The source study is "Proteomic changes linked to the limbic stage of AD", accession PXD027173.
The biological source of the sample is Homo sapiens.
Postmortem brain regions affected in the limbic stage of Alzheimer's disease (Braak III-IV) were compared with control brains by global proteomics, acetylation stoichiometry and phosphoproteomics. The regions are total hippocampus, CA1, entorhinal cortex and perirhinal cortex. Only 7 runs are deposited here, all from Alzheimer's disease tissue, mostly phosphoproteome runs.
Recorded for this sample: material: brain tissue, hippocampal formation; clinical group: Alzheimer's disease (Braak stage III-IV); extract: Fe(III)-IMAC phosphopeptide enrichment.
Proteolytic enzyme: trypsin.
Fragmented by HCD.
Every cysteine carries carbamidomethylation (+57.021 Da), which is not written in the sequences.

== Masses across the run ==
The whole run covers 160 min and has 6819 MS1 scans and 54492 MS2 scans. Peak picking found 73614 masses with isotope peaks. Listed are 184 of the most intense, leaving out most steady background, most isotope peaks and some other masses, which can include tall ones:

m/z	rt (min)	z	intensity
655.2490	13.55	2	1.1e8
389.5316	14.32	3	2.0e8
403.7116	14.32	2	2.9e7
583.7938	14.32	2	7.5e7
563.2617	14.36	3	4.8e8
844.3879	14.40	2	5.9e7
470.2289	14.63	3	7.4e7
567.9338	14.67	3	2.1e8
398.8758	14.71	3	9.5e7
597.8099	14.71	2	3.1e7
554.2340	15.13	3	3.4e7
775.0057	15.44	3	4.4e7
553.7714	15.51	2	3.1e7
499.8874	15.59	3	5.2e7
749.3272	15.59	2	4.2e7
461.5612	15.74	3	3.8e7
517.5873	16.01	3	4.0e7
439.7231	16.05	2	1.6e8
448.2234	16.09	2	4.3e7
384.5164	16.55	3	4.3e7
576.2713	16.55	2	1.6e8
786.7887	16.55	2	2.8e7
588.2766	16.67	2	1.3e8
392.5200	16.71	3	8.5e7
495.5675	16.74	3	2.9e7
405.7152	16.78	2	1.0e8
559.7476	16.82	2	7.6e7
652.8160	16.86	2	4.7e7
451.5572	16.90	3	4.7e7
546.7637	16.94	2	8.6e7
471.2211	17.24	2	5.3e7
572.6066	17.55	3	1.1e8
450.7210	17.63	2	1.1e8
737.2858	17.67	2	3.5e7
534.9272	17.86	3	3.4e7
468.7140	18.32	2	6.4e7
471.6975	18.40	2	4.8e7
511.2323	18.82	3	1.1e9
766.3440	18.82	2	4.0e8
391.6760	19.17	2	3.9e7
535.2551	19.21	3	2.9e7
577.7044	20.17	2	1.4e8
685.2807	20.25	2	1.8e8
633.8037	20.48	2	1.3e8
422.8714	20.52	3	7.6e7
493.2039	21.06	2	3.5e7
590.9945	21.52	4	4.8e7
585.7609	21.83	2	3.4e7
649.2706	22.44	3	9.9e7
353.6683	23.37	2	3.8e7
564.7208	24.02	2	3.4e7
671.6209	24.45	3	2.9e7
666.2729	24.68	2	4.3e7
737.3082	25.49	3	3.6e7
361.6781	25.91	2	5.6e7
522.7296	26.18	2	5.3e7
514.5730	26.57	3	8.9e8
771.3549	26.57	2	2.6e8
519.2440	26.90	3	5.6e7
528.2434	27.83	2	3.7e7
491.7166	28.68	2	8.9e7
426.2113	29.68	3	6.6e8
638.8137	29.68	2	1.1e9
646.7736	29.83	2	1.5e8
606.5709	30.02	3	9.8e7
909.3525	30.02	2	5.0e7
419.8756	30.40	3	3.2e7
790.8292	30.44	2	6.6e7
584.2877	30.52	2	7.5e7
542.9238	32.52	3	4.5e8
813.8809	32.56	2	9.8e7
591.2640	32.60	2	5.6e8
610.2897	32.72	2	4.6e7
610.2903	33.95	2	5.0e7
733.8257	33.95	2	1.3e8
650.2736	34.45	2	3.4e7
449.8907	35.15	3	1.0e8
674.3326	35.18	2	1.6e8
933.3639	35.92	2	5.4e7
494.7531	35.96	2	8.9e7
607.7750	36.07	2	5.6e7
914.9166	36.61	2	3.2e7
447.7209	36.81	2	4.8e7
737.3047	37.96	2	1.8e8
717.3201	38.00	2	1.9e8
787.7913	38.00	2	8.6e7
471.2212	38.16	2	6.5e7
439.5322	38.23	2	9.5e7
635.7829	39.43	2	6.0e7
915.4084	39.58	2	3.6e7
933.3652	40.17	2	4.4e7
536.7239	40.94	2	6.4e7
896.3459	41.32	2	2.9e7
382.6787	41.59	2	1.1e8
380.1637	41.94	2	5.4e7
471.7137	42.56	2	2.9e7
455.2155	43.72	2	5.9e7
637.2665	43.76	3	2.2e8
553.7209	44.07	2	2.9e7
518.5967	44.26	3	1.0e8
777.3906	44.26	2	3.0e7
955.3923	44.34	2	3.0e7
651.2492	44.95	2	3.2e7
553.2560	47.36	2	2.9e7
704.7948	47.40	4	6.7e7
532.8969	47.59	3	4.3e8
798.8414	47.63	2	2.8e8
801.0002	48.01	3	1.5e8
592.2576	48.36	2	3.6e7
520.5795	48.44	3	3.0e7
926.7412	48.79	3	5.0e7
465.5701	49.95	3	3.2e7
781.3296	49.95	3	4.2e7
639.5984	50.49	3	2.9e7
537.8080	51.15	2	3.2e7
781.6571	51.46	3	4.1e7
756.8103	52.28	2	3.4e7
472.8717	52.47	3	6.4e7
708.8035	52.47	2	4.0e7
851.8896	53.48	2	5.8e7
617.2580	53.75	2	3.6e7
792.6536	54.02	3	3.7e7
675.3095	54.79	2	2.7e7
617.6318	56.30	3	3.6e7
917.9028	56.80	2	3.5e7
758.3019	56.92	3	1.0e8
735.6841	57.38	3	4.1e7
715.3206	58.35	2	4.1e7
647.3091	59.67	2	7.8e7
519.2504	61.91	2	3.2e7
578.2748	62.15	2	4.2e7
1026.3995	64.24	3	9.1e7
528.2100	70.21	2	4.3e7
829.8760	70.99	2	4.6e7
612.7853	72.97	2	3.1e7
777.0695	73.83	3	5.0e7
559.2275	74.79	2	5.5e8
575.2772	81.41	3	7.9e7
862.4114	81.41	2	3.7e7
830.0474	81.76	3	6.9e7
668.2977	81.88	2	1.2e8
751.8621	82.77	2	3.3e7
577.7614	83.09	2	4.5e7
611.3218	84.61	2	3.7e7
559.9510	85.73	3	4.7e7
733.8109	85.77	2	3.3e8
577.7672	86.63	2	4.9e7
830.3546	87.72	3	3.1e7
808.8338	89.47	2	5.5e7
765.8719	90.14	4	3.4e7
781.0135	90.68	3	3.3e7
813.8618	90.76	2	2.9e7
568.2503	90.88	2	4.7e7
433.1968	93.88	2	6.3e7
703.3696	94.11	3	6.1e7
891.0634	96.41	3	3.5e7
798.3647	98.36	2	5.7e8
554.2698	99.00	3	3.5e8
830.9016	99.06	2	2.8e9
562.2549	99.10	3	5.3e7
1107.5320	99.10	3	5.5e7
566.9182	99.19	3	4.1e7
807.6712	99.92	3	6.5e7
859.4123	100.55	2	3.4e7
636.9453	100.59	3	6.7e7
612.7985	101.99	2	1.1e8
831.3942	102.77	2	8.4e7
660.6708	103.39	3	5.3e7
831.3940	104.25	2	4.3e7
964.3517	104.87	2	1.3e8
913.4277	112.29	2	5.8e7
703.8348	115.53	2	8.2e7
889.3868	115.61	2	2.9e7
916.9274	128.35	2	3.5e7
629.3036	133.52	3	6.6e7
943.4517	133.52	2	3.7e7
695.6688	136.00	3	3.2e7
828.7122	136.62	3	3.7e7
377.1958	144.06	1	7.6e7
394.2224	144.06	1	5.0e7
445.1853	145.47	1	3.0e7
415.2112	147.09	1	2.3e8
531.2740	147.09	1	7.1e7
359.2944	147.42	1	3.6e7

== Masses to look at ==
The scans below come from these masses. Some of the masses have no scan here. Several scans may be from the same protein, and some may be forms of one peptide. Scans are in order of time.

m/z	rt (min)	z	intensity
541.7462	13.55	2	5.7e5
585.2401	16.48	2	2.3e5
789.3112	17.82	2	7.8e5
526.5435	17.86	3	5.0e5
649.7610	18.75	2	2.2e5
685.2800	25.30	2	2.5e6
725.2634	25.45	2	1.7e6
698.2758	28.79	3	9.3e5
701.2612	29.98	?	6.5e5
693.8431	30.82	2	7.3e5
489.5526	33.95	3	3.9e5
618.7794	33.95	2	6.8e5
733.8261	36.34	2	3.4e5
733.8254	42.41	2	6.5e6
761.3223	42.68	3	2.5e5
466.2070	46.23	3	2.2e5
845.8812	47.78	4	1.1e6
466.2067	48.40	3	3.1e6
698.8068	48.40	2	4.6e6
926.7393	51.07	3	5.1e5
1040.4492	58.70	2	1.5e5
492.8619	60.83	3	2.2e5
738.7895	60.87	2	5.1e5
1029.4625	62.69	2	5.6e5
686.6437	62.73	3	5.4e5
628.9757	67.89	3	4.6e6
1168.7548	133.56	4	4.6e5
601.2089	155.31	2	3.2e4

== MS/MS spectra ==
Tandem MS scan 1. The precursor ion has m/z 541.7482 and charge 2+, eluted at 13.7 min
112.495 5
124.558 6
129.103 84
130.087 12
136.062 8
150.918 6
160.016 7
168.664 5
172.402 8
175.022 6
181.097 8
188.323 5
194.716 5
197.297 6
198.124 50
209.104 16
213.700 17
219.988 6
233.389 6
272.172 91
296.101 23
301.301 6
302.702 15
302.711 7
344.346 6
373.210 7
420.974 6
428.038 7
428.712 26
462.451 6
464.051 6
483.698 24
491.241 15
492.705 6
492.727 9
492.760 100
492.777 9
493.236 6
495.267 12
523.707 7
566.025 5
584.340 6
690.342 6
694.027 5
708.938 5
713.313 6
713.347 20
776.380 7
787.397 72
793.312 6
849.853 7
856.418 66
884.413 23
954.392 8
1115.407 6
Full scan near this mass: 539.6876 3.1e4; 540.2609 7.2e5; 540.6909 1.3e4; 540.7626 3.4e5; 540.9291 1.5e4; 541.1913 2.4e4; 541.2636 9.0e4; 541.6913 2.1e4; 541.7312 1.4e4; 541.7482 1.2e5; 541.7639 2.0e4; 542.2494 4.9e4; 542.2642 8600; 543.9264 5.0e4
Best hit: KS[+79.9663]PTSTEPR
Assignment confidence: 99%
Source protein: Centriole, cilia and spindle-associated protein (CCSAP, Q6IQ19)
Assignments: 492.76: prec-H3PO4^2, 272.17: y_2, 787.40: y_7, 856.42: y_8-H3PO4, 198.12: b_2-H3PO4, 428.71: y_8-H3PO4^2, 296.10: b_2, 713.35: b_7-H3PO4, 954.39: y_8, 690.34: y_6, 793.31: b_7-H2O

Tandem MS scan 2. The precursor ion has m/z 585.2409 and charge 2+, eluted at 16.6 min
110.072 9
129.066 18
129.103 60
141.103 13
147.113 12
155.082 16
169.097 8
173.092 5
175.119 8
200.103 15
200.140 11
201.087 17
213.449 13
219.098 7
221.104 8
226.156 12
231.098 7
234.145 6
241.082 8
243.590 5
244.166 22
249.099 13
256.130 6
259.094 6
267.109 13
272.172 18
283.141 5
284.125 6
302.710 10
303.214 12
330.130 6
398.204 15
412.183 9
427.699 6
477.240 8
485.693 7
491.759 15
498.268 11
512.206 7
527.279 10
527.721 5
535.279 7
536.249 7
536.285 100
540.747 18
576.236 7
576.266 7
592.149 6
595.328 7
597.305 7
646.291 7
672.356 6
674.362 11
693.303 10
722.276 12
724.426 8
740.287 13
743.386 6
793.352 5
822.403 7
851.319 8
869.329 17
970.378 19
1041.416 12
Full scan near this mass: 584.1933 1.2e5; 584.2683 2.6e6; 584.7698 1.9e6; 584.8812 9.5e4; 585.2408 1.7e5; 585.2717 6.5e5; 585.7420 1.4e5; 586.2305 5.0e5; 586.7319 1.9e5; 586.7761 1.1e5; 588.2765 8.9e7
Best hit: GAATEEEGT[+79.9663]PK
Assignment confidence: 99%
Source protein: Brain acid soluble protein 1 (BASP1, P80723)
Assignments: 129.10: y_1-H2O, 244.17: y_2, 970.38: y_8, 129.07: b_2, 869.33: y_7, 200.10: b_3, 740.29: y_6, 722.28: y_6-H2O, 1041.42: y_9, 147.11: y_1, 226.16: y_2-H2O, 412.18: b_5-H2O, 851.32: y_7-H2O, 512.21: y_9-H2O^2, 536.25: prec-H3PO4^2, 485.69: y_8^2, 576.24: prec-H2O^2, 283.14: b_4-H2O

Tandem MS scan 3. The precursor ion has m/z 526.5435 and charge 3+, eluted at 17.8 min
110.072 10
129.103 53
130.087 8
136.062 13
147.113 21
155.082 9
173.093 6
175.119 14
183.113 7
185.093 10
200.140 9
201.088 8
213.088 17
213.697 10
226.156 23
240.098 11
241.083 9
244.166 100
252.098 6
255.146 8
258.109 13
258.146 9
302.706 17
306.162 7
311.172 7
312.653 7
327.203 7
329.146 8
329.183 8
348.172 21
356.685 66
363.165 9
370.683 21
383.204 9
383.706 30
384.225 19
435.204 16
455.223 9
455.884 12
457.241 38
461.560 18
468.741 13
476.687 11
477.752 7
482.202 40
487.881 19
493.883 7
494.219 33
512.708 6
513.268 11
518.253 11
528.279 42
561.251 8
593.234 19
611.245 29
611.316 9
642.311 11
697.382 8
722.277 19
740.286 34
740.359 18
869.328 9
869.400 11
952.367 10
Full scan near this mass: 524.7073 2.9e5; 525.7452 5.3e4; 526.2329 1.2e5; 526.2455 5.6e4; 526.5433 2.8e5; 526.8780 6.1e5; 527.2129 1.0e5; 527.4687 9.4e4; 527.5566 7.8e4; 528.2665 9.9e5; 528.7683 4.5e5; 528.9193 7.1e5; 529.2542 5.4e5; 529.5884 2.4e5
Compared with scan 2, this peptide measures about 408.14 Da heavier. Shared peaks include scan 2's y_1, y_2, y_6 and y_7.
Best hit: KAEGAAT[+79.9663]EEEGT[+79.9663]PK
Assignment confidence: 99%
Source protein: Brain acid soluble protein 1 (BASP1, P80723)
Assignments: 244.17: y_2, 129.10: y_1-H2O, 528.28: b_6, 482.20: y_4, 457.24: b_5, 740.29: y_6, 611.25: y_5, 226.16: y_2-H2O, 147.11: y_1, 370.68: b_8-H3PO4^2, 722.28: y_6-H2O, 593.23: y_5-H2O, 384.23: y_4-H3PO4, 740.36: b_8-H3PO4, 435.20: b_9-H3PO4^2, 258.11: internal AEG, 476.69: y_8-H3PO4^2, 240.10: internal AEG-H2O, 869.40: b_9-H3PO4, 642.31: y_6-H3PO4, 513.27: y_5-H3PO4, 952.37: y_8-H3PO4, 185.09: b_4-NH3^2, 200.14: b_2, 611.32: b_7-H3PO4, 869.33: y_7, 130.09: y_1-NH3, 329.18: b_3, 329.15: internal AEGA, 201.09: internal AE, 183.11: b_2-NH3, 493.88: prec-H3PO4^3, 311.17: b_3-H2O, 327.20: y_3-H3PO4, 306.16: b_7-H3PO4^2, 173.09: internal AE-CO

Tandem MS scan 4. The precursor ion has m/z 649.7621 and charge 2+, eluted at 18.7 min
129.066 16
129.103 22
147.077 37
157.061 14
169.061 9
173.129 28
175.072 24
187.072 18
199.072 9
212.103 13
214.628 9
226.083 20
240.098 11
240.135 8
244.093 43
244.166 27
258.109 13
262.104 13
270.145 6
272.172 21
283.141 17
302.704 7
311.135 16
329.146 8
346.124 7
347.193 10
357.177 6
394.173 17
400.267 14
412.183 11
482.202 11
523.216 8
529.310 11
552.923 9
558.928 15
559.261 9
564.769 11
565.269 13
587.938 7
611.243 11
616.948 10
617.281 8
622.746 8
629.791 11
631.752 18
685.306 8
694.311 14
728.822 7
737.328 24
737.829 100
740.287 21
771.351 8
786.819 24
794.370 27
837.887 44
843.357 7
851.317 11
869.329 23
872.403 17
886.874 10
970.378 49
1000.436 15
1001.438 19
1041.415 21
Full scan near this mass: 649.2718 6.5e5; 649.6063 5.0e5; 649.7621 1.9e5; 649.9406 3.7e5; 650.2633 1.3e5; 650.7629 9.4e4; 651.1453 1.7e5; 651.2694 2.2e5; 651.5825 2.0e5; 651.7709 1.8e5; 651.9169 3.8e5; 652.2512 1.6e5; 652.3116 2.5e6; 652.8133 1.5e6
Relative to scan 2, the neutral mass is about 129.04 Da heavier. Recurring here: that scan's y_2, y_6, y_7, y_8 and y_9. Shifted by that mass: that scan's b_2 to 258.11 (b_3 here), b_3 to 329.15 (b_4 here).
Best hit: EGAATEEEGT[+79.9663]PK
Assignment confidence: 99%
Source protein: Brain acid soluble protein 1 (BASP1, P80723)
Assignments: 970.38: y_8, 244.17: y_2, 869.33: y_7, 129.10: y_1-H2O, 1041.42: y_9, 740.29: y_6, 187.07: b_2, 872.40: y_8-H3PO4, 311.14: b_4-H2O, 258.11: b_3, 851.32: y_7-H2O, 482.20: y_4, 611.24: y_5, 412.18: b_5-H2O, 240.10: b_3-H2O, 169.06: b_2-H2O, 771.35: y_7-H3PO4, 329.15: b_4

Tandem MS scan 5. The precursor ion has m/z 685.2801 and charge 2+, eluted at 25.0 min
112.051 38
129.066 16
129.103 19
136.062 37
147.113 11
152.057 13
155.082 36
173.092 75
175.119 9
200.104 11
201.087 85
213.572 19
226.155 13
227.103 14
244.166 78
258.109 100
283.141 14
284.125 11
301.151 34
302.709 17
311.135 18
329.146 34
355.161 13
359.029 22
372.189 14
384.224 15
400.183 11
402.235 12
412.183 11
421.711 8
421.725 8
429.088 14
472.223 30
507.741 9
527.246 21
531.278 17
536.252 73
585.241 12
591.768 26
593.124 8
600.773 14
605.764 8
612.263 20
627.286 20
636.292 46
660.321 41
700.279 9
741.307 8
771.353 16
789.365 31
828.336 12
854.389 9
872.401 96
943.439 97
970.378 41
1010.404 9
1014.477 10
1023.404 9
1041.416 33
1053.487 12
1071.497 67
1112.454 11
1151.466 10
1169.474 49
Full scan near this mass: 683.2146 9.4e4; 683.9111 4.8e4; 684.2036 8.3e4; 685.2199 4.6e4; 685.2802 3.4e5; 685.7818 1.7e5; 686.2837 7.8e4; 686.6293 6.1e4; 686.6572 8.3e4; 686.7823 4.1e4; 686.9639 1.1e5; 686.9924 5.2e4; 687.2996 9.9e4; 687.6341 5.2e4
Relative to scan 4, the neutral mass is about 71.04 Da heavier. The peaks in common include scan 4's y_2, y_8 and y_9. Moved by the same mass: scan 4's b_2 to 258.11 (b_3 here), b_3 to 329.15 (b_4 here), b_4 to 400.18 (b_5 here).
Best hit: AEGAAT[+79.9663]EEEGTPK
Assignment confidence: 99%
Source protein: Brain acid soluble protein 1 (BASP1, P80723)
Assignments: 258.11: b_3, 943.44: y_9-H3PO4, 872.40: y_8-H3PO4, 201.09: b_2, 244.17: y_2, 173.09: a_2, 536.25: y_11-H3PO4^2, 1071.50: y_11-H3PO4, 1169.47: y_11, 636.29: prec-H3PO4^2, 970.38: y_8, 660.32: y_6, 329.15: b_4, 301.15: a_4, 1041.42: y_9, 789.37: y_7, 472.22: y_9-H3PO4^2, 612.26: b_7-H3PO4, 129.10: y_1-H2O, 311.14: b_4-H2O, 531.28: y_5, 129.07: internal GA, 771.35: y_7-H2O, 384.22: y_4-H2O, 372.19: a_5, 600.77: y_12-H3PO4^2, 226.16: y_2-H2O, 585.24: y_11^2, 402.24: y_4, 400.18: b_5, 1112.45: y_10, 147.11: y_1, 200.10: internal GAA, 1014.48: y_10-H3PO4, 1151.47: y_11-H2O, 1023.40: y_9-H2O, 507.74: y_10-H3PO4^2, 741.31: b_8-H3PO4

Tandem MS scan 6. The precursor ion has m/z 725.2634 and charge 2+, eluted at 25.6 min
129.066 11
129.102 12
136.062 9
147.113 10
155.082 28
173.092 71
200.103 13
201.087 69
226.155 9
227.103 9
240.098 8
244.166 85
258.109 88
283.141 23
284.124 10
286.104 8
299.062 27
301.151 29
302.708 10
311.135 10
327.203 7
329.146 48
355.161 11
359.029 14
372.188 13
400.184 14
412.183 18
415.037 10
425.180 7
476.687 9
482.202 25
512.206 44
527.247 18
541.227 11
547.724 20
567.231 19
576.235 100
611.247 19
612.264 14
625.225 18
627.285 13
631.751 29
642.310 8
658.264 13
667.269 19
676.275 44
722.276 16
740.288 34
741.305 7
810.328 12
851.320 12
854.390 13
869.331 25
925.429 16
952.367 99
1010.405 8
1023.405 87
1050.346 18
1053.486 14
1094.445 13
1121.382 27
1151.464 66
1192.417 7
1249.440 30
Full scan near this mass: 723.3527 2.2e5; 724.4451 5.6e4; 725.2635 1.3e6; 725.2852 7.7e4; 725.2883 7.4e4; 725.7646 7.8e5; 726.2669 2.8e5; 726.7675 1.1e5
Against scan 5, this peptide measures about 79.97 Da heavier. Recurring here: that scan's b_2, b_3, b_4, b_5, y_1 and y_2. Moved by the same mass: that scan's y_4 to 482.20, y_5 to 611.25, y_6 to 740.29, y_7 to 869.33, y_8 to 1050.35.
Best hit: AEGAAT[+79.9663]EEEGT[+79.9663]PK
Assignment confidence: 99%
Source protein: Brain acid soluble protein 1 (BASP1, P80723)
Assignments: 576.24: y_11-H3PO4^2, 952.37: y_8-H3PO4, 258.11: b_3, 1023.41: y_9-H3PO4, 244.17: y_2, 173.09: a_2, 201.09: b_2, 1151.46: y_11-H3PO4, 329.15: b_4, 512.21: y_9-H3PO4^2, 676.28: prec-H3PO4^2, 740.29: y_6, 1249.44: y_11, 301.15: a_4, 1121.38: y_9, 482.20: y_4, 869.33: y_7, 547.72: y_10-H3PO4^2, 611.25: y_5, 1050.35: y_8, 625.23: y_11^2, 722.28: y_6-H2O, 612.26: b_7-H3PO4, 400.18: b_5, 200.10: internal GAA, 1094.45: y_10-H3PO4, 372.19: a_5, 851.32: y_7-H2O, 129.10: y_1-H2O, 129.07: internal GA, 147.11: y_1, 311.14: b_4-H2O, 476.69: y_8-H3PO4^2, 226.16: y_2-H2O, 240.10: b_3-H2O, 642.31: y_6-H3PO4, 1192.42: y_10, 425.18: y_3, 741.31: b_8-H3PO4, 327.20: y_3-H3PO4

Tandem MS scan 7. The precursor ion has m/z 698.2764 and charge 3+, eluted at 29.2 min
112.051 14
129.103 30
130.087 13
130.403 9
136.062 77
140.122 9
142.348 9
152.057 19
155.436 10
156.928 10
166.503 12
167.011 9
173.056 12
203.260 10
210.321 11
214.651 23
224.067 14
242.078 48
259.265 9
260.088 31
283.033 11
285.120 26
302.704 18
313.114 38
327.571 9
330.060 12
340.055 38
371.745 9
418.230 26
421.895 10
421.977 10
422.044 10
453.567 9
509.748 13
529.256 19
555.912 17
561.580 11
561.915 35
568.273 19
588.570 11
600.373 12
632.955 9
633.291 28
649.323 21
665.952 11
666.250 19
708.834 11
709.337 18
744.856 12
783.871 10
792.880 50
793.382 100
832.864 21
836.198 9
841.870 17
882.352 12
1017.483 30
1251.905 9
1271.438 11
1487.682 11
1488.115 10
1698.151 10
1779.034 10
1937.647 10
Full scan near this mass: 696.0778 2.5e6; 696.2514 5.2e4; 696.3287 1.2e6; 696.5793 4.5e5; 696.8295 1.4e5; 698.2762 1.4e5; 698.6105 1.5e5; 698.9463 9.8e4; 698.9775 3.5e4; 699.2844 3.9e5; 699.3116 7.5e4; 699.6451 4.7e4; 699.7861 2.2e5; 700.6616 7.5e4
Best hit: S[+79.9663]DGAPAS[+79.9663]DSKPGSSEAAPSSK
Assignment confidence: 55%
Could also be: S[+79.9663]DGAPASDS[+79.9663]KPGSSEAAPSSK (confidence 30%)
Same sequence; the site is what is uncertain.
Source protein: Brain acid soluble protein 1 (BASP1, P80723)
Assignments for the first candidate: 792.88: y_17-H3PO4^2, 242.08: b_3-H3PO4, 313.11: b_4-H3PO4, 340.06: b_3, 1017.48: y_11, 129.10: y_1-H2O, 418.23: y_4, 832.86: y_17-H2O^2, 666.25: internal PAS[+79.9663]DSK, 709.34: y_15-H3PO4^2 13C, 841.87: y_17^2, 130.09: y_1-NH3, 283.03: b_2, 708.83: y_15-H3PO4^2

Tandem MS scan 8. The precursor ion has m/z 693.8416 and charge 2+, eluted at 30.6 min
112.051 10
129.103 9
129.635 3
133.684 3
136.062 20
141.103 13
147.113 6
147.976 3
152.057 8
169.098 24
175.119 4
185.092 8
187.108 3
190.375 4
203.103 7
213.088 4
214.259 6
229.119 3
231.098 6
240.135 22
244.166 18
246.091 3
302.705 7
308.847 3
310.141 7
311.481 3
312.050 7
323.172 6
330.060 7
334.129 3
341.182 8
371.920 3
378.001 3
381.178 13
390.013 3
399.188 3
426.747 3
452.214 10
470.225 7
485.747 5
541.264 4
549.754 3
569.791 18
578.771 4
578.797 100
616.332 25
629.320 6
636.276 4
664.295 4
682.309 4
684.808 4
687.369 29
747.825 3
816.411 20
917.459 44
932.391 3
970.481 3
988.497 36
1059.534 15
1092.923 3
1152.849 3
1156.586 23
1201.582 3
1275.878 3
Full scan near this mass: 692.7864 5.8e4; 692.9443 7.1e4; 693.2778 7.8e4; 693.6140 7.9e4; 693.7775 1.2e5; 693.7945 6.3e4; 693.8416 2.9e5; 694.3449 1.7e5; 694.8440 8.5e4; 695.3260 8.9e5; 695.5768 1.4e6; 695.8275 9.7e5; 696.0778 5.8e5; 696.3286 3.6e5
Best hit: ETPAATEAPSSTPK
Assignment confidence: 99%
Source protein: Brain acid soluble protein 1 (BASP1, P80723)
Assignments: 578.80: y_12^2, 917.46: y_9, 988.50: y_10, 687.37: y_7, 616.33: y_6, 169.10: internal PA, 1156.59: y_12, 240.14: internal PAA, 816.41: y_8, 569.79: y_12-H2O^2, 244.17: y_2, 1059.53: y_11, 381.18: b_4-H2O, 141.10: internal PA-CO, 452.21: b_5-H2O, 129.10: y_1-H2O, 185.09: internal PS, 341.18: internal TPAA, 470.23: b_5, 310.14: b_3-H2O, 203.10: a_2, 629.32: y_13^2, 147.11: y_1, 231.10: b_2, 485.75: y_10-H2O^2, 541.26: internal PAATEA, 682.31: b_7-H2O, 213.09: b_2-H2O, 970.48: y_10-H2O, 399.19: b_4

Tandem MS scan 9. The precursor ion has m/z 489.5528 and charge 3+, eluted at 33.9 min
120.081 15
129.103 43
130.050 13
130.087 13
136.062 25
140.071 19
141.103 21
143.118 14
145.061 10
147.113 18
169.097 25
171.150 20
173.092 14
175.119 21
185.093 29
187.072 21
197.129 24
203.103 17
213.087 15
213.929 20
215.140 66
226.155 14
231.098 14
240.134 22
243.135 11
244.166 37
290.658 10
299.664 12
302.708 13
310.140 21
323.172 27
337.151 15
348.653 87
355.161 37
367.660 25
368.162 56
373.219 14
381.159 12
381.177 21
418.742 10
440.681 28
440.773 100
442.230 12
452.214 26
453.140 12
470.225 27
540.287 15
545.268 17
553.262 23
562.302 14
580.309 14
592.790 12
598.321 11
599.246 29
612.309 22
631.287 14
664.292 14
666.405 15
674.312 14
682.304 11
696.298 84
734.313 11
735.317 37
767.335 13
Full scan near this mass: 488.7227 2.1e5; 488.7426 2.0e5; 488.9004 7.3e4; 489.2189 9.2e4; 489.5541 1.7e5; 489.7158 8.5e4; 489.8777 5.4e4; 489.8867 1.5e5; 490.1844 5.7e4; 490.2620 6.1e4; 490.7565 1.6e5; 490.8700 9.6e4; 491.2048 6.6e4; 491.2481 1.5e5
Best hit: ETPAATEAPSST[+79.9663]PK
Assignment confidence: 45%
Could also be: ETPAATEAPS[+79.9663]STPK (confidence 30%); ETPAATEAPSS[+79.9663]TPK (confidence 25%)
Same sequence; the site is what is uncertain.
Source protein: Brain acid soluble protein 1 (BASP1, P80723)
Assignments for the first candidate: 348.65: y_6^2, 696.30: y_6, 129.10: y_1-H2O, 244.17: y_2, 599.25: y_5, 470.23: b_5, 452.21: b_5-H2O, 553.26: b_6-H2O, 240.13: internal PAA, 381.18: b_4-H2O, 310.14: b_3-H2O, 147.11: y_1, 203.10: a_2, 213.09: b_2-H2O, 226.16: y_2-H2O, 231.10: b_2, 767.34: y_7, 130.09: y_1-NH3, 453.14: internal PSST[+79.9663], 442.23: a_5, 299.66: y_6-H3PO4^2, 682.30: b_7-H2O, 598.32: y_6-H3PO4

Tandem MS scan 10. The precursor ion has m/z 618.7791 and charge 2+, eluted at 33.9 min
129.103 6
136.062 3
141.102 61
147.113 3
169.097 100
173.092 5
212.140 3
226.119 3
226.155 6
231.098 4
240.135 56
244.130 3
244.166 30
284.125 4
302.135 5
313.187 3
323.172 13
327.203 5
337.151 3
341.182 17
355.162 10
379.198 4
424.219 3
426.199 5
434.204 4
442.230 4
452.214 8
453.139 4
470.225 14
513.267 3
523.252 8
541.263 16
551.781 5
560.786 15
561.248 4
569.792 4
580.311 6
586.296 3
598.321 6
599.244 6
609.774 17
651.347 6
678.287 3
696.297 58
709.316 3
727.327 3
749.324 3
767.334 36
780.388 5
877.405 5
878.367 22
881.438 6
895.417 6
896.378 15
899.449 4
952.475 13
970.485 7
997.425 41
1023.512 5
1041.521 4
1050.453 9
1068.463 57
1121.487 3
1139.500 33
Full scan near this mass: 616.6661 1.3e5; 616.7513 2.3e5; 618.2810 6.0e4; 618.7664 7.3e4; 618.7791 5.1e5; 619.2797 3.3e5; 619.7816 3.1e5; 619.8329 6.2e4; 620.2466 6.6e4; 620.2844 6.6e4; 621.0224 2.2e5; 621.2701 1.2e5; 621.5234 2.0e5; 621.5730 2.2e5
Against scan 8, this peptide measures about 150.12 Da lighter. Shared peaks include that scan's y_1 and y_2. Shifted by that mass: that scan's y_9 to 767.33 (y_7 here).
Best hit: PAATEAPSST[+79.9663]PK
Assignment confidence: 80%
Could also be: PAATEAPSS[+79.9663]TPK (confidence 10%); PAATEAPS[+79.9663]STPK (confidence 5%)
Same sequence; the site is what is uncertain.
Source protein: Brain acid soluble protein 1 (BASP1, P80723)
Assignments for the first candidate: 169.10: b_2, 141.10: a_2, 696.30: y_6, 1068.46: y_10, 240.14: b_3, 997.43: y_9, 767.33: y_7, 1139.50: y_11, 244.17: y_2, 878.37: y_8-H2O, 341.18: b_4, 609.77: prec-H2O^2, 541.26: b_6, 896.38: y_8, 470.23: b_5, 323.17: b_4-H2O, 1050.45: y_10-H2O, 452.21: b_5-H2O, 523.25: b_6-H2O, 970.49: y_10-H3PO4, 895.42: b_10-H3PO4, 599.24: y_5, 129.10: y_1-H2O, 226.16: y_2-H2O, 598.32: y_6-H3PO4, 302.14: internal ATE, 327.20: y_3-H3PO4, 173.09: internal AT, 899.45: y_9-H3PO4, 453.14: internal PSST[+79.9663], 442.23: a_5, 569.79: prec-H3PO4^2, 1041.52: y_11-H3PO4, 284.13: internal ATE-H2O, 231.10: internal TE, 561.25: y_11-H2O^2, 1121.49: y_11-H2O, 313.19: a_4, 226.12: internal AAT-H2O, 147.11: y_1, 749.32: y_7-H2O, 678.29: y_6-H2O, 212.14: a_3, 513.27: a_6, 244.13: internal AAT

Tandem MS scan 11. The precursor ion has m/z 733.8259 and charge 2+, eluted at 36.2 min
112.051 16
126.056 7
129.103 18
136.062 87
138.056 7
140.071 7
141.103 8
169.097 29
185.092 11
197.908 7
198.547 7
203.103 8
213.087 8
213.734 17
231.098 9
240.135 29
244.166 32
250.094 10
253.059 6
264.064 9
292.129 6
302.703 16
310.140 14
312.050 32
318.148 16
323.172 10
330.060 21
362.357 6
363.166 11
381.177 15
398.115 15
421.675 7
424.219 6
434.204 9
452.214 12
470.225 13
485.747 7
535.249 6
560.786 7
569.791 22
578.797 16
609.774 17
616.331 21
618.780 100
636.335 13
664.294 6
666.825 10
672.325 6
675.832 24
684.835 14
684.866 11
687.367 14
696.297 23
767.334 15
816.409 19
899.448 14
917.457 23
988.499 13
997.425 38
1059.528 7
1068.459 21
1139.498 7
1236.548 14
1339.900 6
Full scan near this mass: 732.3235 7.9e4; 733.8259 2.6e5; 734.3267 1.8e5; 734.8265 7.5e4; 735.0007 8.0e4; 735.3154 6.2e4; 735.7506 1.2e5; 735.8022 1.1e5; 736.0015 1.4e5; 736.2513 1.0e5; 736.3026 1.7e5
Compared with scan 8, this peptide measures about 79.97 Da heavier. Recurring here: scan 8's b_2, b_5, y_2, y_6, y_7 and y_8. Moved by the same mass, divided by the ion's charge: that scan's y_9 to 997.43, y_10 to 1068.46, y_11 to 1139.50, y_12 to 1236.55, y_12^2 to 618.78.
Best hit: ETPAAT[+79.9663]EAPSSTPK
Assignment confidence: 80%
Could also be: ETPAATEAPSST[+79.9663]PK (confidence 10%)
Same sequence; the site is what is uncertain.
Source protein: Brain acid soluble protein 1 (BASP1, P80723)
Assignments for the first candidate: 618.78: y_12^2, 997.43: y_9, 244.17: y_2, 240.14: internal PAA, 169.10: internal PA, 569.79: y_12-H3PO4^2, 616.33: y_6, 1068.46: y_10, 816.41: y_8, 129.10: y_1-H2O, 609.77: y_12-H2O^2, 381.18: b_4-H2O, 684.84: prec-H3PO4^2, 899.45: y_9-H3PO4, 1236.55: y_12, 687.37: y_7, 310.14: b_3-H2O, 470.23: b_5, 452.21: b_5-H2O, 185.09: internal PS, 231.10: b_2, 213.09: b_2-H2O, 141.10: internal PA-CO, 203.10: a_2, 1139.50: y_11, 485.75: y_10-H3PO4^2, 253.06: internal AT[+79.9663]

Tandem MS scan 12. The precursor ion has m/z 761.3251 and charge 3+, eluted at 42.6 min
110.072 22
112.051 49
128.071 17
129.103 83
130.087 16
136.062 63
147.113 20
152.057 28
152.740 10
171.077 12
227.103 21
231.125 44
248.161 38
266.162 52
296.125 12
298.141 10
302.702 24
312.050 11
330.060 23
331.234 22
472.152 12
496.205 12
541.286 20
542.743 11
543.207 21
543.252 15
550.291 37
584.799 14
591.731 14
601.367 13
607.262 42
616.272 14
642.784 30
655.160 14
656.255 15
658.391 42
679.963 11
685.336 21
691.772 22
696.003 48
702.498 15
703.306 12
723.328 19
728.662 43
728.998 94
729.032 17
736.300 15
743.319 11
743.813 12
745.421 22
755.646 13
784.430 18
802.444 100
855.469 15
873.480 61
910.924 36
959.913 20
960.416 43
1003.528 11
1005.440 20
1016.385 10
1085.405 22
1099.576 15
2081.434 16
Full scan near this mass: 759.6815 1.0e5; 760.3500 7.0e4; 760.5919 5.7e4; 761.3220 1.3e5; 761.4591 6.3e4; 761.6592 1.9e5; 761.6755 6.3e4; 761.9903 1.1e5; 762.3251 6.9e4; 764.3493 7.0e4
Best hit: KHPGGGES[+79.9663]DAS[+79.9663]PEAGSGGGGVALK
Assignment confidence: 90%
Source protein: Large neutral amino acids transporter small subunit 2 (SLC7A8, Q9UHI5)
Assignments: 802.44: y_10, 729.00: prec-H3PO4^3 13C, 129.10: y_1-H2O, 873.48: y_11, 266.16: b_2, 728.66: prec-H3PO4^3, 960.42: y_22-H3PO4^2 13C, 658.39: y_8, 550.29: y_13^2, 1085.41: b_11-H3PO4, 331.23: y_3, 110.07: imm H, 745.42: y_9, 691.77: b_14-H3PO4^2, 227.10: internal PE, 543.21: b_11-H3PO4^2, 541.29: y_13-H2O^2, 147.11: y_1, 959.91: y_22-H3PO4^2, 784.43: y_10-H2O, 130.09: y_1-NH3, 855.47: y_11-H2O, 656.26: b_13-H3PO4^2, 1099.58: y_13, 584.80: y_14-H3PO4^2, 591.73: b_12-H3PO4^2, 601.37: y_7, 755.65: prec-NH3^3, 298.14: internal PEA, 1016.39: b_10

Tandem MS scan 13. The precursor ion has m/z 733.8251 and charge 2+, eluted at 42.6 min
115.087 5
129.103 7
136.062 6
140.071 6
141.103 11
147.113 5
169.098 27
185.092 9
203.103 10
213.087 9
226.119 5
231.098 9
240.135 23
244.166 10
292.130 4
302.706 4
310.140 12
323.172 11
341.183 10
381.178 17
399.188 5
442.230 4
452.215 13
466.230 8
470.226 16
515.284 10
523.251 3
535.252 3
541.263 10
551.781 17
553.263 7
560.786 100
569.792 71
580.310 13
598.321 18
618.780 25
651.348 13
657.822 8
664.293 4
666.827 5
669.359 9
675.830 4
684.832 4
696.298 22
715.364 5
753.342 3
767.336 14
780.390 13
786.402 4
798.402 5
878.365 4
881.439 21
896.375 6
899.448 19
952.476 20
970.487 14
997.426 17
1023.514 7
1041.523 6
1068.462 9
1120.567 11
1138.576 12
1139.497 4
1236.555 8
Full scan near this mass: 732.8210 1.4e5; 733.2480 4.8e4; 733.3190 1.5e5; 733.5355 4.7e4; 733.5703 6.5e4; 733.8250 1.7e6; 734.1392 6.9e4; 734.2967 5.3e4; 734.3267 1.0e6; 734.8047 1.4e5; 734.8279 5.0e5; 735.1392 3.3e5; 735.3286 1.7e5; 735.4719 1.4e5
Best hit: ETPAATEAPSST[+79.9663]PK
Assignment confidence: 45%
Could also be: ETPAATEAPSS[+79.9663]TPK (confidence 25%); ETPAATEAPS[+79.9663]STPK (confidence 25%)
Same sequence; the site is what is uncertain.
Source protein: Brain acid soluble protein 1 (BASP1, P80723)
Assignments for the first candidate: 569.79: y_12-H3PO4^2, 169.10: internal PA, 618.78: y_12^2, 240.14: internal PAA, 696.30: y_6, 899.45: y_9-H3PO4, 598.32: y_6-H3PO4, 997.43: y_9, 381.18: b_4-H2O, 470.23: b_5, 767.34: y_7, 970.49: y_10-H3PO4, 452.22: b_5-H2O, 310.14: b_3-H2O, 1138.58: y_12-H3PO4, 141.10: internal PA-CO, 341.18: internal TPAA, 541.26: internal PAATEA, 244.17: y_2, 203.10: a_2, 669.36: y_7-H3PO4, 213.09: b_2-H2O, 1068.46: y_10, 231.10: b_2, 185.09: internal PS, 1236.56: y_12, 129.10: y_1-H2O, 553.26: b_6-H2O, 1041.52: y_11-H3PO4, 896.38: y_8, 798.40: y_8-H3PO4, 399.19: b_4, 147.11: y_1, 684.83: prec-H3PO4^2, 442.23: a_5, 1139.50: y_11, 878.37: y_8-H2O, 753.34: b_8-H2O

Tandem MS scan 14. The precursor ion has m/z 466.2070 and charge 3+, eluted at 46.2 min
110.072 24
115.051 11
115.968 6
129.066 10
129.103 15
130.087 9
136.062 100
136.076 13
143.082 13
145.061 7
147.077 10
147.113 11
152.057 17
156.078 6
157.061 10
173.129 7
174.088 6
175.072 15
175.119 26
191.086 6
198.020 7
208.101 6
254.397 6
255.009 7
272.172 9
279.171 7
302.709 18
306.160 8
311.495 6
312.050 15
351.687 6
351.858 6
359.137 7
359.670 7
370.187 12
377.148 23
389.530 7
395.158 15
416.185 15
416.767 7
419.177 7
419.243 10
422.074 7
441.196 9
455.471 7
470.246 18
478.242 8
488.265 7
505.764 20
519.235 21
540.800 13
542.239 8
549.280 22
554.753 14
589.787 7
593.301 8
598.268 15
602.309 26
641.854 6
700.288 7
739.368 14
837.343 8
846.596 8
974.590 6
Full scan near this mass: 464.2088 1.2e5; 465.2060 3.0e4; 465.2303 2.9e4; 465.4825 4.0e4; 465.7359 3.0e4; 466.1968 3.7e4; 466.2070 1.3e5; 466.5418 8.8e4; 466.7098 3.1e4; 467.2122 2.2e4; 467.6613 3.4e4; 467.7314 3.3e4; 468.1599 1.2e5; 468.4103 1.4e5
Best hit: GGSSASLHNS[+79.9663]LMR
Assignment confidence: 99%
Source protein: Sodium/potassium/calcium exchanger 2 (SLC24A2, Q9UI40)
Assignments: 602.31: y_5-H3PO4, 175.12: y_1, 110.07: imm H, 549.28: y_10-H3PO4^2, 519.24: y_8^2, 505.76: y_9-H3PO4^2, 470.25: y_8-H3PO4^2, 598.27: y_10^2, 739.37: y_6-H3PO4, 554.75: y_9^2, 370.19: y_6-H3PO4^2, 115.05: b_2, 419.24: y_3, 837.34: y_6, 306.16: y_2, 419.18: y_6^2, 488.27: y_4-H3PO4, 700.29: y_5, 174.09: a_3

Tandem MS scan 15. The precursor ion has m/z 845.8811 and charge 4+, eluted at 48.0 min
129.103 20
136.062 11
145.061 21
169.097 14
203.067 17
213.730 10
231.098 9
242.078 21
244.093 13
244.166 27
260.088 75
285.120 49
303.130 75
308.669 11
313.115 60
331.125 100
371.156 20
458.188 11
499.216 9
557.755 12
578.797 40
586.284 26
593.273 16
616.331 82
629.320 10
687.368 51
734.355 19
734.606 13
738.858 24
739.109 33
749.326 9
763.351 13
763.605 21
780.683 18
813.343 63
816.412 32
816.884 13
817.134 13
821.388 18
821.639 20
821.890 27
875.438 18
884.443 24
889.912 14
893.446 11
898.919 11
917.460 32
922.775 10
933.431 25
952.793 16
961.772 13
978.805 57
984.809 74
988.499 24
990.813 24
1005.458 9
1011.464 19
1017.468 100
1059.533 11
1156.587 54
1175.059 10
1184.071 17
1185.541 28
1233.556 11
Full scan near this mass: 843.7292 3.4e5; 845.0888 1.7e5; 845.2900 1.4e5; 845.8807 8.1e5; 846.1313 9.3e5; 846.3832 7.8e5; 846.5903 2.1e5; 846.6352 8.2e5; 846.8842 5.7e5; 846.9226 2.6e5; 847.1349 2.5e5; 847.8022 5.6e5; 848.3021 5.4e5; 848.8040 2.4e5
Best hit: SDGAPASDSKPGSSEAAPSS[+79.9663]KETPAATEAPSSTPK
Assignment confidence: 30%
Could also be: SDGAPASDSKPGSSEAAPS[+79.9663]SKETPAATEAPSSTPK (confidence 30%); SDGAPASDSKPGSSEAAPSSKET[+79.9663]PAATEAPSSTPK (confidence 10%); SDGAPASDSKPGSS[+79.9663]EAAPSSKETPAATEAPSSTPK (confidence 10%)
Same sequence; the site is what is uncertain.
Source protein: Brain acid soluble protein 1 (BASP1, P80723), if the peptide is right
Assignments for the first candidate: 1017.47: y_31^3, 331.13: b_4, 616.33: y_6, 303.13: a_4, 260.09: b_3, 313.12: b_4-H2O, 1156.59: y_12, 687.37: y_7, 578.80: y_12^2, 917.46: y_9, 816.41: y_8, 244.17: y_2, 821.89: prec-H3PO4^4 13C2, 586.28: internal PASDSK, 933.43: y_18^2, 884.44: y_18-H3PO4^2, 988.50: y_10, 145.06: internal GS, 242.08: b_3-H2O, 821.64: prec-H3PO4^4 13C, 129.10: y_1-H2O, 371.16: internal PASD, 821.39: prec-H3PO4^4, 203.07: b_2, 1184.07: y_25-H3PO4^2, 169.10: internal AP, 244.09: internal DGA, 308.67: y_6^2, 1059.53: y_11, 458.19: internal PASDS, 629.32: y_13^2, 499.22: b_6, 749.33: b_17-H2O^2, 231.10: internal ET

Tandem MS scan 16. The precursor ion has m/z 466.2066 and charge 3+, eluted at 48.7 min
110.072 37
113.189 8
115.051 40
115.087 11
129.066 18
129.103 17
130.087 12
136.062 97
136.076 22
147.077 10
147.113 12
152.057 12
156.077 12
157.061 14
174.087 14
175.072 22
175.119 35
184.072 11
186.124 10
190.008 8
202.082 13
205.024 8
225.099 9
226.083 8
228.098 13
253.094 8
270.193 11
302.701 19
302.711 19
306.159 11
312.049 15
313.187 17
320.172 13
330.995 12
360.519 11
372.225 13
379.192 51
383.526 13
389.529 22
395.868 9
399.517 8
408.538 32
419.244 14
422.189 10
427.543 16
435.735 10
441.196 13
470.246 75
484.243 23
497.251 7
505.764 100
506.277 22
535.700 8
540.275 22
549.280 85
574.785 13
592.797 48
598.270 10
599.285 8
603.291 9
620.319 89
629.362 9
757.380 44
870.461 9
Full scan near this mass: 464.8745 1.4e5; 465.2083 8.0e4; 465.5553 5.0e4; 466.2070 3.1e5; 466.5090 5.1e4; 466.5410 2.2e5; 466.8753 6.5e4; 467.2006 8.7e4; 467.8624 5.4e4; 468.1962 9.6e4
Same precursor as scan 14, but 3 min later. A modification may sit on another residue here, which would move the fragments between the two sites. Recurring here: scan 14's b_2, y_1, y_2, y_3 and y_10^2.
Best hit: GGSSAS[+79.9663]LHNSLMR
Assignment confidence: 98%
Source protein: Sodium/potassium/calcium exchanger 2 (SLC24A2, Q9UI40)
Assignments: 505.76: y_9-H3PO4^2, 620.32: y_5, 549.28: y_10-H3PO4^2, 470.25: y_8-H3PO4^2, 379.19: y_6^2, 592.80: y_11-H3PO4^2, 757.38: y_6, 115.05: b_2, 110.07: imm H, 175.12: y_1, 175.07: internal SS, 506.28: y_4, 419.24: y_3, 157.06: internal SS-H2O, 174.09: a_3, 202.08: b_3, 306.16: y_2, 184.07: b_3-H2O, 598.27: y_10^2, 435.74: y_7^2, 147.08: internal SS-CO, 870.46: y_7, 603.29: y_5-NH3

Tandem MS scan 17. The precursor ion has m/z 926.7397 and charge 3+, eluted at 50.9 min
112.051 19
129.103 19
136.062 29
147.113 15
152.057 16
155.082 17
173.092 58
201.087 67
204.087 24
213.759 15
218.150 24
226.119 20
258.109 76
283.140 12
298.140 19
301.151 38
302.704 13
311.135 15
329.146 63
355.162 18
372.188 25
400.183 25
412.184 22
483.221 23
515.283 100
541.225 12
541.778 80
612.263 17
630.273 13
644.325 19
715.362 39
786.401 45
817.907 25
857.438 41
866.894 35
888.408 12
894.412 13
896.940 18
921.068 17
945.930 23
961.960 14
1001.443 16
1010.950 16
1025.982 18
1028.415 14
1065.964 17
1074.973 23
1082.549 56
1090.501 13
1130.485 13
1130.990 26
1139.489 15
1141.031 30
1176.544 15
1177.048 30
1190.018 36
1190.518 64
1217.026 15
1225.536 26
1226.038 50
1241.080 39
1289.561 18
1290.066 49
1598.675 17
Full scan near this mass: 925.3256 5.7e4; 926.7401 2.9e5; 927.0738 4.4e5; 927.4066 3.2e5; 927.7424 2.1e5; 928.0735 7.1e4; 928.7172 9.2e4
Relative to scan 6, the neutral mass is about 1328.69 Da heavier. The peaks in common include that scan's b_2, b_3, b_4, b_5 and y_1. Shifted by that mass, divided by the ion's charge: scan 6's y_11^2 to 1289.56 (y_25^2 here).
Best hit: AEGAATEEEGTPKES[+79.9663]EPQAAAEPAEAK
Assignment confidence: 98%
Source protein: Brain acid soluble protein 1 (BASP1, P80723)
Assignments: 515.28: y_5, 541.78: y_11^2, 258.11: b_3, 201.09: b_2, 1190.52: y_22^2 13C, 329.15: b_4, 173.09: a_2, 1082.55: y_11, 1226.04: y_23^2 13C, 1290.07: y_25^2 13C, 786.40: y_8, 857.44: y_9, 715.36: y_7, 301.15: a_4, 1190.02: y_22^2, 866.89: y_16^2, 1141.03: y_22-H3PO4^2, 1177.05: y_23-H3PO4^2 13C, 1130.99: y_21-NH3^2, 1225.54: y_23^2, 400.18: b_5, 372.19: a_5, 817.91: y_16-H3PO4^2, 218.15: y_2, 483.22: b_6-H2O, 1074.97: y_20^2, 945.93: y_18^2, 226.12: internal PQ, 644.33: y_6, 298.14: internal AEP, 129.10: y_1-H2O, 1289.56: y_25^2, 1025.98: y_20-H3PO4^2, 355.16: internal EPQ, 896.94: y_18-H3PO4^2, 1065.96: y_20-H2O^2, 1598.68: b_16-H3PO4, 612.26: b_7-H2O, 921.07: prec-NH3^3, 1001.44: y_19-H2O^2, 147.11: y_1, 311.14: b_4-H2O, 1139.49: y_21^2, 1176.54: y_23-H3PO4^2, 1217.03: y_23-NH3^2, 1028.42: b_11-H2O, 1090.50: y_21-H3PO4^2, 630.27: b_7, 1130.49: y_21-H2O^2

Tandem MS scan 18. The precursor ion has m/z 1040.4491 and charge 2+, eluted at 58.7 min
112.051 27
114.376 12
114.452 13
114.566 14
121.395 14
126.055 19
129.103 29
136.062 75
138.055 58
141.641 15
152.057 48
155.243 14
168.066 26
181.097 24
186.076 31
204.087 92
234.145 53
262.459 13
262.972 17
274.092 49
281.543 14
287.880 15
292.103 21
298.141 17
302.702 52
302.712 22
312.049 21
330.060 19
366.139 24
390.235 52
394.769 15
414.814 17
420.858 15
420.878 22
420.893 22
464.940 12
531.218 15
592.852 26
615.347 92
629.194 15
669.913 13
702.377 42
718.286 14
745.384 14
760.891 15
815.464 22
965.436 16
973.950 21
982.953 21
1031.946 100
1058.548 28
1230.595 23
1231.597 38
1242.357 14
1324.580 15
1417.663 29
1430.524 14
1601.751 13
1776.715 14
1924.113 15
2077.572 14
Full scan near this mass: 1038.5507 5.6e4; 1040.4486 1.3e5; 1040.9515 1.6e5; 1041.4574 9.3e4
Best hit: QPSS[+79.9663]PSGEGDGGELSPQGVSK
Assignment confidence: 60%
Could also be: QPS[+79.9663]SPSGEGDGGELSPQGVSK (confidence 15%); QPSSPS[+79.9663]GEGDGGELSPQGVSK (confidence 15%)
Same sequence; the site is what is uncertain.
Source protein: Raftlin (RFTN1, Q14699)
Assignments for the first candidate: 615.35: y_6, 234.15: y_2, 390.24: y_4, 702.38: y_7, 129.10: y_1-H2O, 1058.55: y_11, 1230.60: y_13, 815.46: y_8

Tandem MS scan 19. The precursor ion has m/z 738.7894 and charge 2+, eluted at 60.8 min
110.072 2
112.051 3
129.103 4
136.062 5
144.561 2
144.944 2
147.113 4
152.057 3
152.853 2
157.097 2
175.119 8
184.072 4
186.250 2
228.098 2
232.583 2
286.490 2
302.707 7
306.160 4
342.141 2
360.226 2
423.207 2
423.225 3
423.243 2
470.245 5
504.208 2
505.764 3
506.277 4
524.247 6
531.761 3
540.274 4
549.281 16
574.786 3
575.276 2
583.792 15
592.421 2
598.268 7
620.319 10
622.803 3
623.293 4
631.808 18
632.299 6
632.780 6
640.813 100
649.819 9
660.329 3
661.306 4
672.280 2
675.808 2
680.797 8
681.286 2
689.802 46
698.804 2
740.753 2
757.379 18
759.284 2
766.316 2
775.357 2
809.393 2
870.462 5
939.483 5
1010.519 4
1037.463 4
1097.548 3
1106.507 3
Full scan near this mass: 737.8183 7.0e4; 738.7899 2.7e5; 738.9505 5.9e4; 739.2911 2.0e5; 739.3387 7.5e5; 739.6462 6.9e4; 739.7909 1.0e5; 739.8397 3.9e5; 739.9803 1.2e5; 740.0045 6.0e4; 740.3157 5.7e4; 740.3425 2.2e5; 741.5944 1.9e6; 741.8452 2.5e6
Compared with scan 14, this peptide measures about 79.97 Da heavier. Shared peaks include that scan's y_1, y_2 and y_10^2.
Best hit: GGS[+79.9663]SAS[+79.9663]LHNSLMR
Assignment confidence: 99%
Source protein: Sodium/potassium/calcium exchanger 2 (SLC24A2, Q9UI40)
Assignments: 689.80: prec-H3PO4^2, 757.38: y_6, 549.28: y_10-H3PO4^2, 620.32: y_5, 175.12: y_1, 598.27: y_10^2, 632.78: y_11-H3PO4^2, 939.48: y_8-H3PO4, 470.25: y_8-H3PO4^2, 870.46: y_7, 1010.52: y_9-H3PO4, 506.28: y_4, 1037.46: y_8, 306.16: y_2, 184.07: b_3-H3PO4, 505.76: y_9-H3PO4^2, 1097.55: y_10-H3PO4, 342.14: b_5-H3PO4, 759.28: b_8-H3PO4, 110.07: imm H

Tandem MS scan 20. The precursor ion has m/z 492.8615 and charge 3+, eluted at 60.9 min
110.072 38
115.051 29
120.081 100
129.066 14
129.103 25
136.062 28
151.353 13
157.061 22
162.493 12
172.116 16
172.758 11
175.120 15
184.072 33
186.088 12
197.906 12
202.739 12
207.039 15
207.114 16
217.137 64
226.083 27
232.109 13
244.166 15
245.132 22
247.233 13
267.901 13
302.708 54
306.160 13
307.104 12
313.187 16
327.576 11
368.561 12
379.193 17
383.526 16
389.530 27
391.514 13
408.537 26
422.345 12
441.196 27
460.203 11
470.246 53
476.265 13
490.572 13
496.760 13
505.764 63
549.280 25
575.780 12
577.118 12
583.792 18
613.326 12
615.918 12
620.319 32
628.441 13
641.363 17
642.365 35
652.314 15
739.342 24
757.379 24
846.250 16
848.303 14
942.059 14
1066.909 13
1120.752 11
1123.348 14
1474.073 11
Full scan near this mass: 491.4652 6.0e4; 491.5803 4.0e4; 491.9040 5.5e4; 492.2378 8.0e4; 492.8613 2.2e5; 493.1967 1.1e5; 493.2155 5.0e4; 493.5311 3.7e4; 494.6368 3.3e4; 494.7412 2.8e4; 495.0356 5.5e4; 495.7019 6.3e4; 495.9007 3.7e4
The same neutral mass as scan 19, at another charge and at about the same time. The peaks in common include scan 19's y_1, y_2, y_5 and y_6.
Best hit: GGS[+79.9663]SAS[+79.9663]LHNSLMR
Assignment confidence: 95%
Source protein: Sodium/potassium/calcium exchanger 2 (SLC24A2, Q9UI40)
Assignments: 505.76: y_9-H3PO4^2, 470.25: y_8-H3PO4^2, 110.07: imm H, 184.07: b_3-H3PO4, 620.32: y_5, 115.05: b_2, 549.28: y_10-H3PO4^2, 757.38: y_6, 379.19: y_6^2, 175.12: y_1, 306.16: y_2, 460.20: prec-H3PO4^3

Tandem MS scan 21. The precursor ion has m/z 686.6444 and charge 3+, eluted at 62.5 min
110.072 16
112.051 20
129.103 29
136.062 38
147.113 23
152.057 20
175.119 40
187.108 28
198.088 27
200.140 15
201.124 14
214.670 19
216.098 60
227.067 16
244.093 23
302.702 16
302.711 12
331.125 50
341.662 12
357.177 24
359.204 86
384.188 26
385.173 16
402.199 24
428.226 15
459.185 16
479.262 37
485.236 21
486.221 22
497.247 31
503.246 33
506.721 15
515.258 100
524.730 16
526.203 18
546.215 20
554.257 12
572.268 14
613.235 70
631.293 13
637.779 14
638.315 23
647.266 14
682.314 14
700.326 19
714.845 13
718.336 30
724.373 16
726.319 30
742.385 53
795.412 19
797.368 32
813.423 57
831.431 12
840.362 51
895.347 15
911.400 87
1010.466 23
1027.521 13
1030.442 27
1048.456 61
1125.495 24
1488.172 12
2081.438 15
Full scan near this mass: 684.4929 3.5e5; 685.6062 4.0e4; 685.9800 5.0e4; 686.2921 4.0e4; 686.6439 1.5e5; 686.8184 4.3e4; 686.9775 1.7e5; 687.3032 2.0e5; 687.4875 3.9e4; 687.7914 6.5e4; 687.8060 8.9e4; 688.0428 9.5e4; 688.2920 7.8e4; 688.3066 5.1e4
Best hit: QSSVTSQSQDVANLSS[+79.9663]PSR
Assignment confidence: 99%
Source protein: Isoform WA of Plasma membrane calcium-transporting ATPase 2 (ATP2B2, Q01814-2) (or a close relative)
Assignments: 515.26: y_5-H3PO4, 911.40: y_8, 359.20: y_3, 613.24: y_5, 1048.46: b_10, 216.10: b_2, 813.42: y_8-H3PO4, 742.39: y_7-H3PO4, 840.36: y_7, 331.13: internal SQD, 175.12: y_1, 503.25: b_5, 726.32: y_6, 718.34: b_7, 187.11: internal SV, 198.09: b_2-H2O, 1030.44: b_10-H2O, 384.19: b_4-H2O, 1125.50: y_10, 402.20: b_4, 244.09: internal QD, 1010.47: y_9, 486.22: b_5-NH3, 485.24: b_5-H2O, 700.33: b_7-H2O, 526.20: y_4, 459.19: internal QSQD, 385.17: b_4-NH3, 428.23: y_4-H3PO4, 572.27: b_6-H2O, 201.12: internal VT, 1027.52: y_10-H3PO4

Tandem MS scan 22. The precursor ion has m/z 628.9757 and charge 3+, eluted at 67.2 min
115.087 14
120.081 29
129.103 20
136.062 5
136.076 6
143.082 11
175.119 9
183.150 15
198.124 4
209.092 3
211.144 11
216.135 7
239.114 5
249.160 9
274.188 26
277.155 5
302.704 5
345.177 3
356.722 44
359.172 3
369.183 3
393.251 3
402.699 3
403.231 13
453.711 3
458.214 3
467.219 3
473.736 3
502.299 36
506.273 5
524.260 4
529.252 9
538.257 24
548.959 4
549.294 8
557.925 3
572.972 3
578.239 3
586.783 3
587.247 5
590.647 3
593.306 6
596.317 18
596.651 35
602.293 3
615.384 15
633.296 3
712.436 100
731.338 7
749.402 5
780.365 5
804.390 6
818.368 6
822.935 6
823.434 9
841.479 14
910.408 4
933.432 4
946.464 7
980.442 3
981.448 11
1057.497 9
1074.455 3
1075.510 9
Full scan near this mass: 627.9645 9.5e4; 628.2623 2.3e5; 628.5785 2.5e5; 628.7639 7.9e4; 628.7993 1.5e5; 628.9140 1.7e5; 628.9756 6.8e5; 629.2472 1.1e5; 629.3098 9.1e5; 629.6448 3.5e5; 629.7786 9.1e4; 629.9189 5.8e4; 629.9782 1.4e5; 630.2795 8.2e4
Best hit: AAFS[+79.9663]KDESKEPIVEVR
Assignment confidence: 90%
Could also be: AAFSKDES[+79.9663]KEPIVEVR (confidence 5%)
Same sequence; the site is what is uncertain.
Source protein: Neural cell adhesion molecule 1 (NCAM1, P13591)
Assignments for the first candidate: 712.44: y_6, 356.72: y_6^2, 502.30: y_4, 596.65: prec-H3PO4^3 13C, 120.08: imm F, 274.19: y_2, 538.26: b_10-H3PO4^2, 596.32: prec-H3PO4^3, 615.38: y_5, 183.15: internal PI-CO, 841.48: y_7, 115.09: a_2, 403.23: y_3, 211.14: internal PI, 143.08: b_2, 1075.51: b_10-H3PO4, 823.43: y_14-H3PO4^2 13C, 175.12: y_1, 946.46: b_9-H3PO4, 731.34: b_7-H3PO4, 216.14: internal SK, 822.94: y_14-H3PO4^2, 818.37: b_8-H3PO4, 587.25: b_10^2, 749.40: y_13-H3PO4^2, 198.12: internal SK-H2O, 473.74: b_9-H3PO4^2, 602.29: b_6-H3PO4, 578.24: b_10-H2O^2, 586.78: b_11-H3PO4^2, 359.17: b_4-H3PO4, 345.18: internal ESK

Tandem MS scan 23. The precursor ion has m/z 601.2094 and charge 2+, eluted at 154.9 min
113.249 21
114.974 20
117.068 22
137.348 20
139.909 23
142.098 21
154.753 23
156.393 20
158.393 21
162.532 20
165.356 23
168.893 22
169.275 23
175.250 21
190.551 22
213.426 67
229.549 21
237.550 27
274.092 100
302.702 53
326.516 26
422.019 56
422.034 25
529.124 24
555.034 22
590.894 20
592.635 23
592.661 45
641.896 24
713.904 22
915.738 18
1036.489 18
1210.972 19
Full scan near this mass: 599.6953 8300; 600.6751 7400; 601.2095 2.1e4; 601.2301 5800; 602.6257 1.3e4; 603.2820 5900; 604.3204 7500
Best hit: none found

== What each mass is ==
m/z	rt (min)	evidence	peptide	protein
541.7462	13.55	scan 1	KS[+79.9663]PTSTEPR	CCSAP
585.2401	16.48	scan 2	GAATEEEGT[+79.9663]PK	BASP1
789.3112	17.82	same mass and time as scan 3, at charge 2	KAEGAAT[+79.9663]EEEGT[+79.9663]PK	BASP1
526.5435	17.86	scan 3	KAEGAAT[+79.9663]EEEGT[+79.9663]PK	BASP1
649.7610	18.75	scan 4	EGAATEEEGT[+79.9663]PK	BASP1
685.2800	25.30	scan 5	AEGAAT[+79.9663]EEEGTPK	BASP1
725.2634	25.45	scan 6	AEGAAT[+79.9663]EEEGT[+79.9663]PK	BASP1
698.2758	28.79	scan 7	S[+79.9663]DGAPAS[+79.9663]DSKPGSSEAAPSSK (site uncertain)	BASP1
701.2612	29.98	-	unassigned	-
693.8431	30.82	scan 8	ETPAATEAPSSTPK	BASP1
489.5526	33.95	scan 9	ETPAATEAPSST[+79.9663]PK (site uncertain)	BASP1
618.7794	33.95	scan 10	PAATEAPSST[+79.9663]PK (site uncertain)	BASP1
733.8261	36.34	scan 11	ETPAAT[+79.9663]EAPSSTPK (site uncertain)	BASP1
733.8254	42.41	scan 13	ETPAATEAPSST[+79.9663]PK (site uncertain)	BASP1
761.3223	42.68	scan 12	KHPGGGES[+79.9663]DAS[+79.9663]PEAGSGGGGVALK	SLC7A8
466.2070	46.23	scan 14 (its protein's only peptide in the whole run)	GGSSASLHNS[+79.9663]LMR	SLC24A2 (rests on one peptide)
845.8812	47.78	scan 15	SDGAPASDSKPGSSEAAPSS[+79.9663]KETPAATEAPSSTPK (only a guess)	BASP1, if the peptide is right
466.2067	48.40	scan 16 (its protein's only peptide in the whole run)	GGSSAS[+79.9663]LHNSLMR	SLC24A2 (rests on one peptide)
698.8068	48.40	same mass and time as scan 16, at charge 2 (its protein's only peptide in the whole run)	GGSSAS[+79.9663]LHNSLMR	SLC24A2 (rests on one peptide)
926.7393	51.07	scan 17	AEGAATEEEGTPKES[+79.9663]EPQAAAEPAEAK	BASP1
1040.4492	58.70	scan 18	QPSS[+79.9663]PSGEGDGGELSPQGVSK (site uncertain)	RFTN1
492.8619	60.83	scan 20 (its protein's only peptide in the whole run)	GGS[+79.9663]SAS[+79.9663]LHNSLMR	SLC24A2 (rests on one peptide)
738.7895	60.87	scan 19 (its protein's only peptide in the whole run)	GGS[+79.9663]SAS[+79.9663]LHNSLMR	SLC24A2 (rests on one peptide)
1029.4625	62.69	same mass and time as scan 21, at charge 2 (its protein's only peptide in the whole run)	QSSVTSQSQDVANLSS[+79.9663]PSR	ATP2B2 (or a close relative) (rests on one peptide)
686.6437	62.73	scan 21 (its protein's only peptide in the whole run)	QSSVTSQSQDVANLSS[+79.9663]PSR	ATP2B2 (or a close relative) (rests on one peptide)
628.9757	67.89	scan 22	AAFS[+79.9663]KDESKEPIVEVR (site uncertain)	NCAM1
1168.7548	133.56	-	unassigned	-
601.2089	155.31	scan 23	unassigned	-

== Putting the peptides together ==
- Scans 2, 3, 4, 5, 6, 7, 8, 9, 10, 11, 13 and 17: 8 peptides of Brain acid soluble protein 1 (BASP1, P80723). These scans cover residues 25-52 and 164-198 of its 227 residues. Scan 15 may belong here too.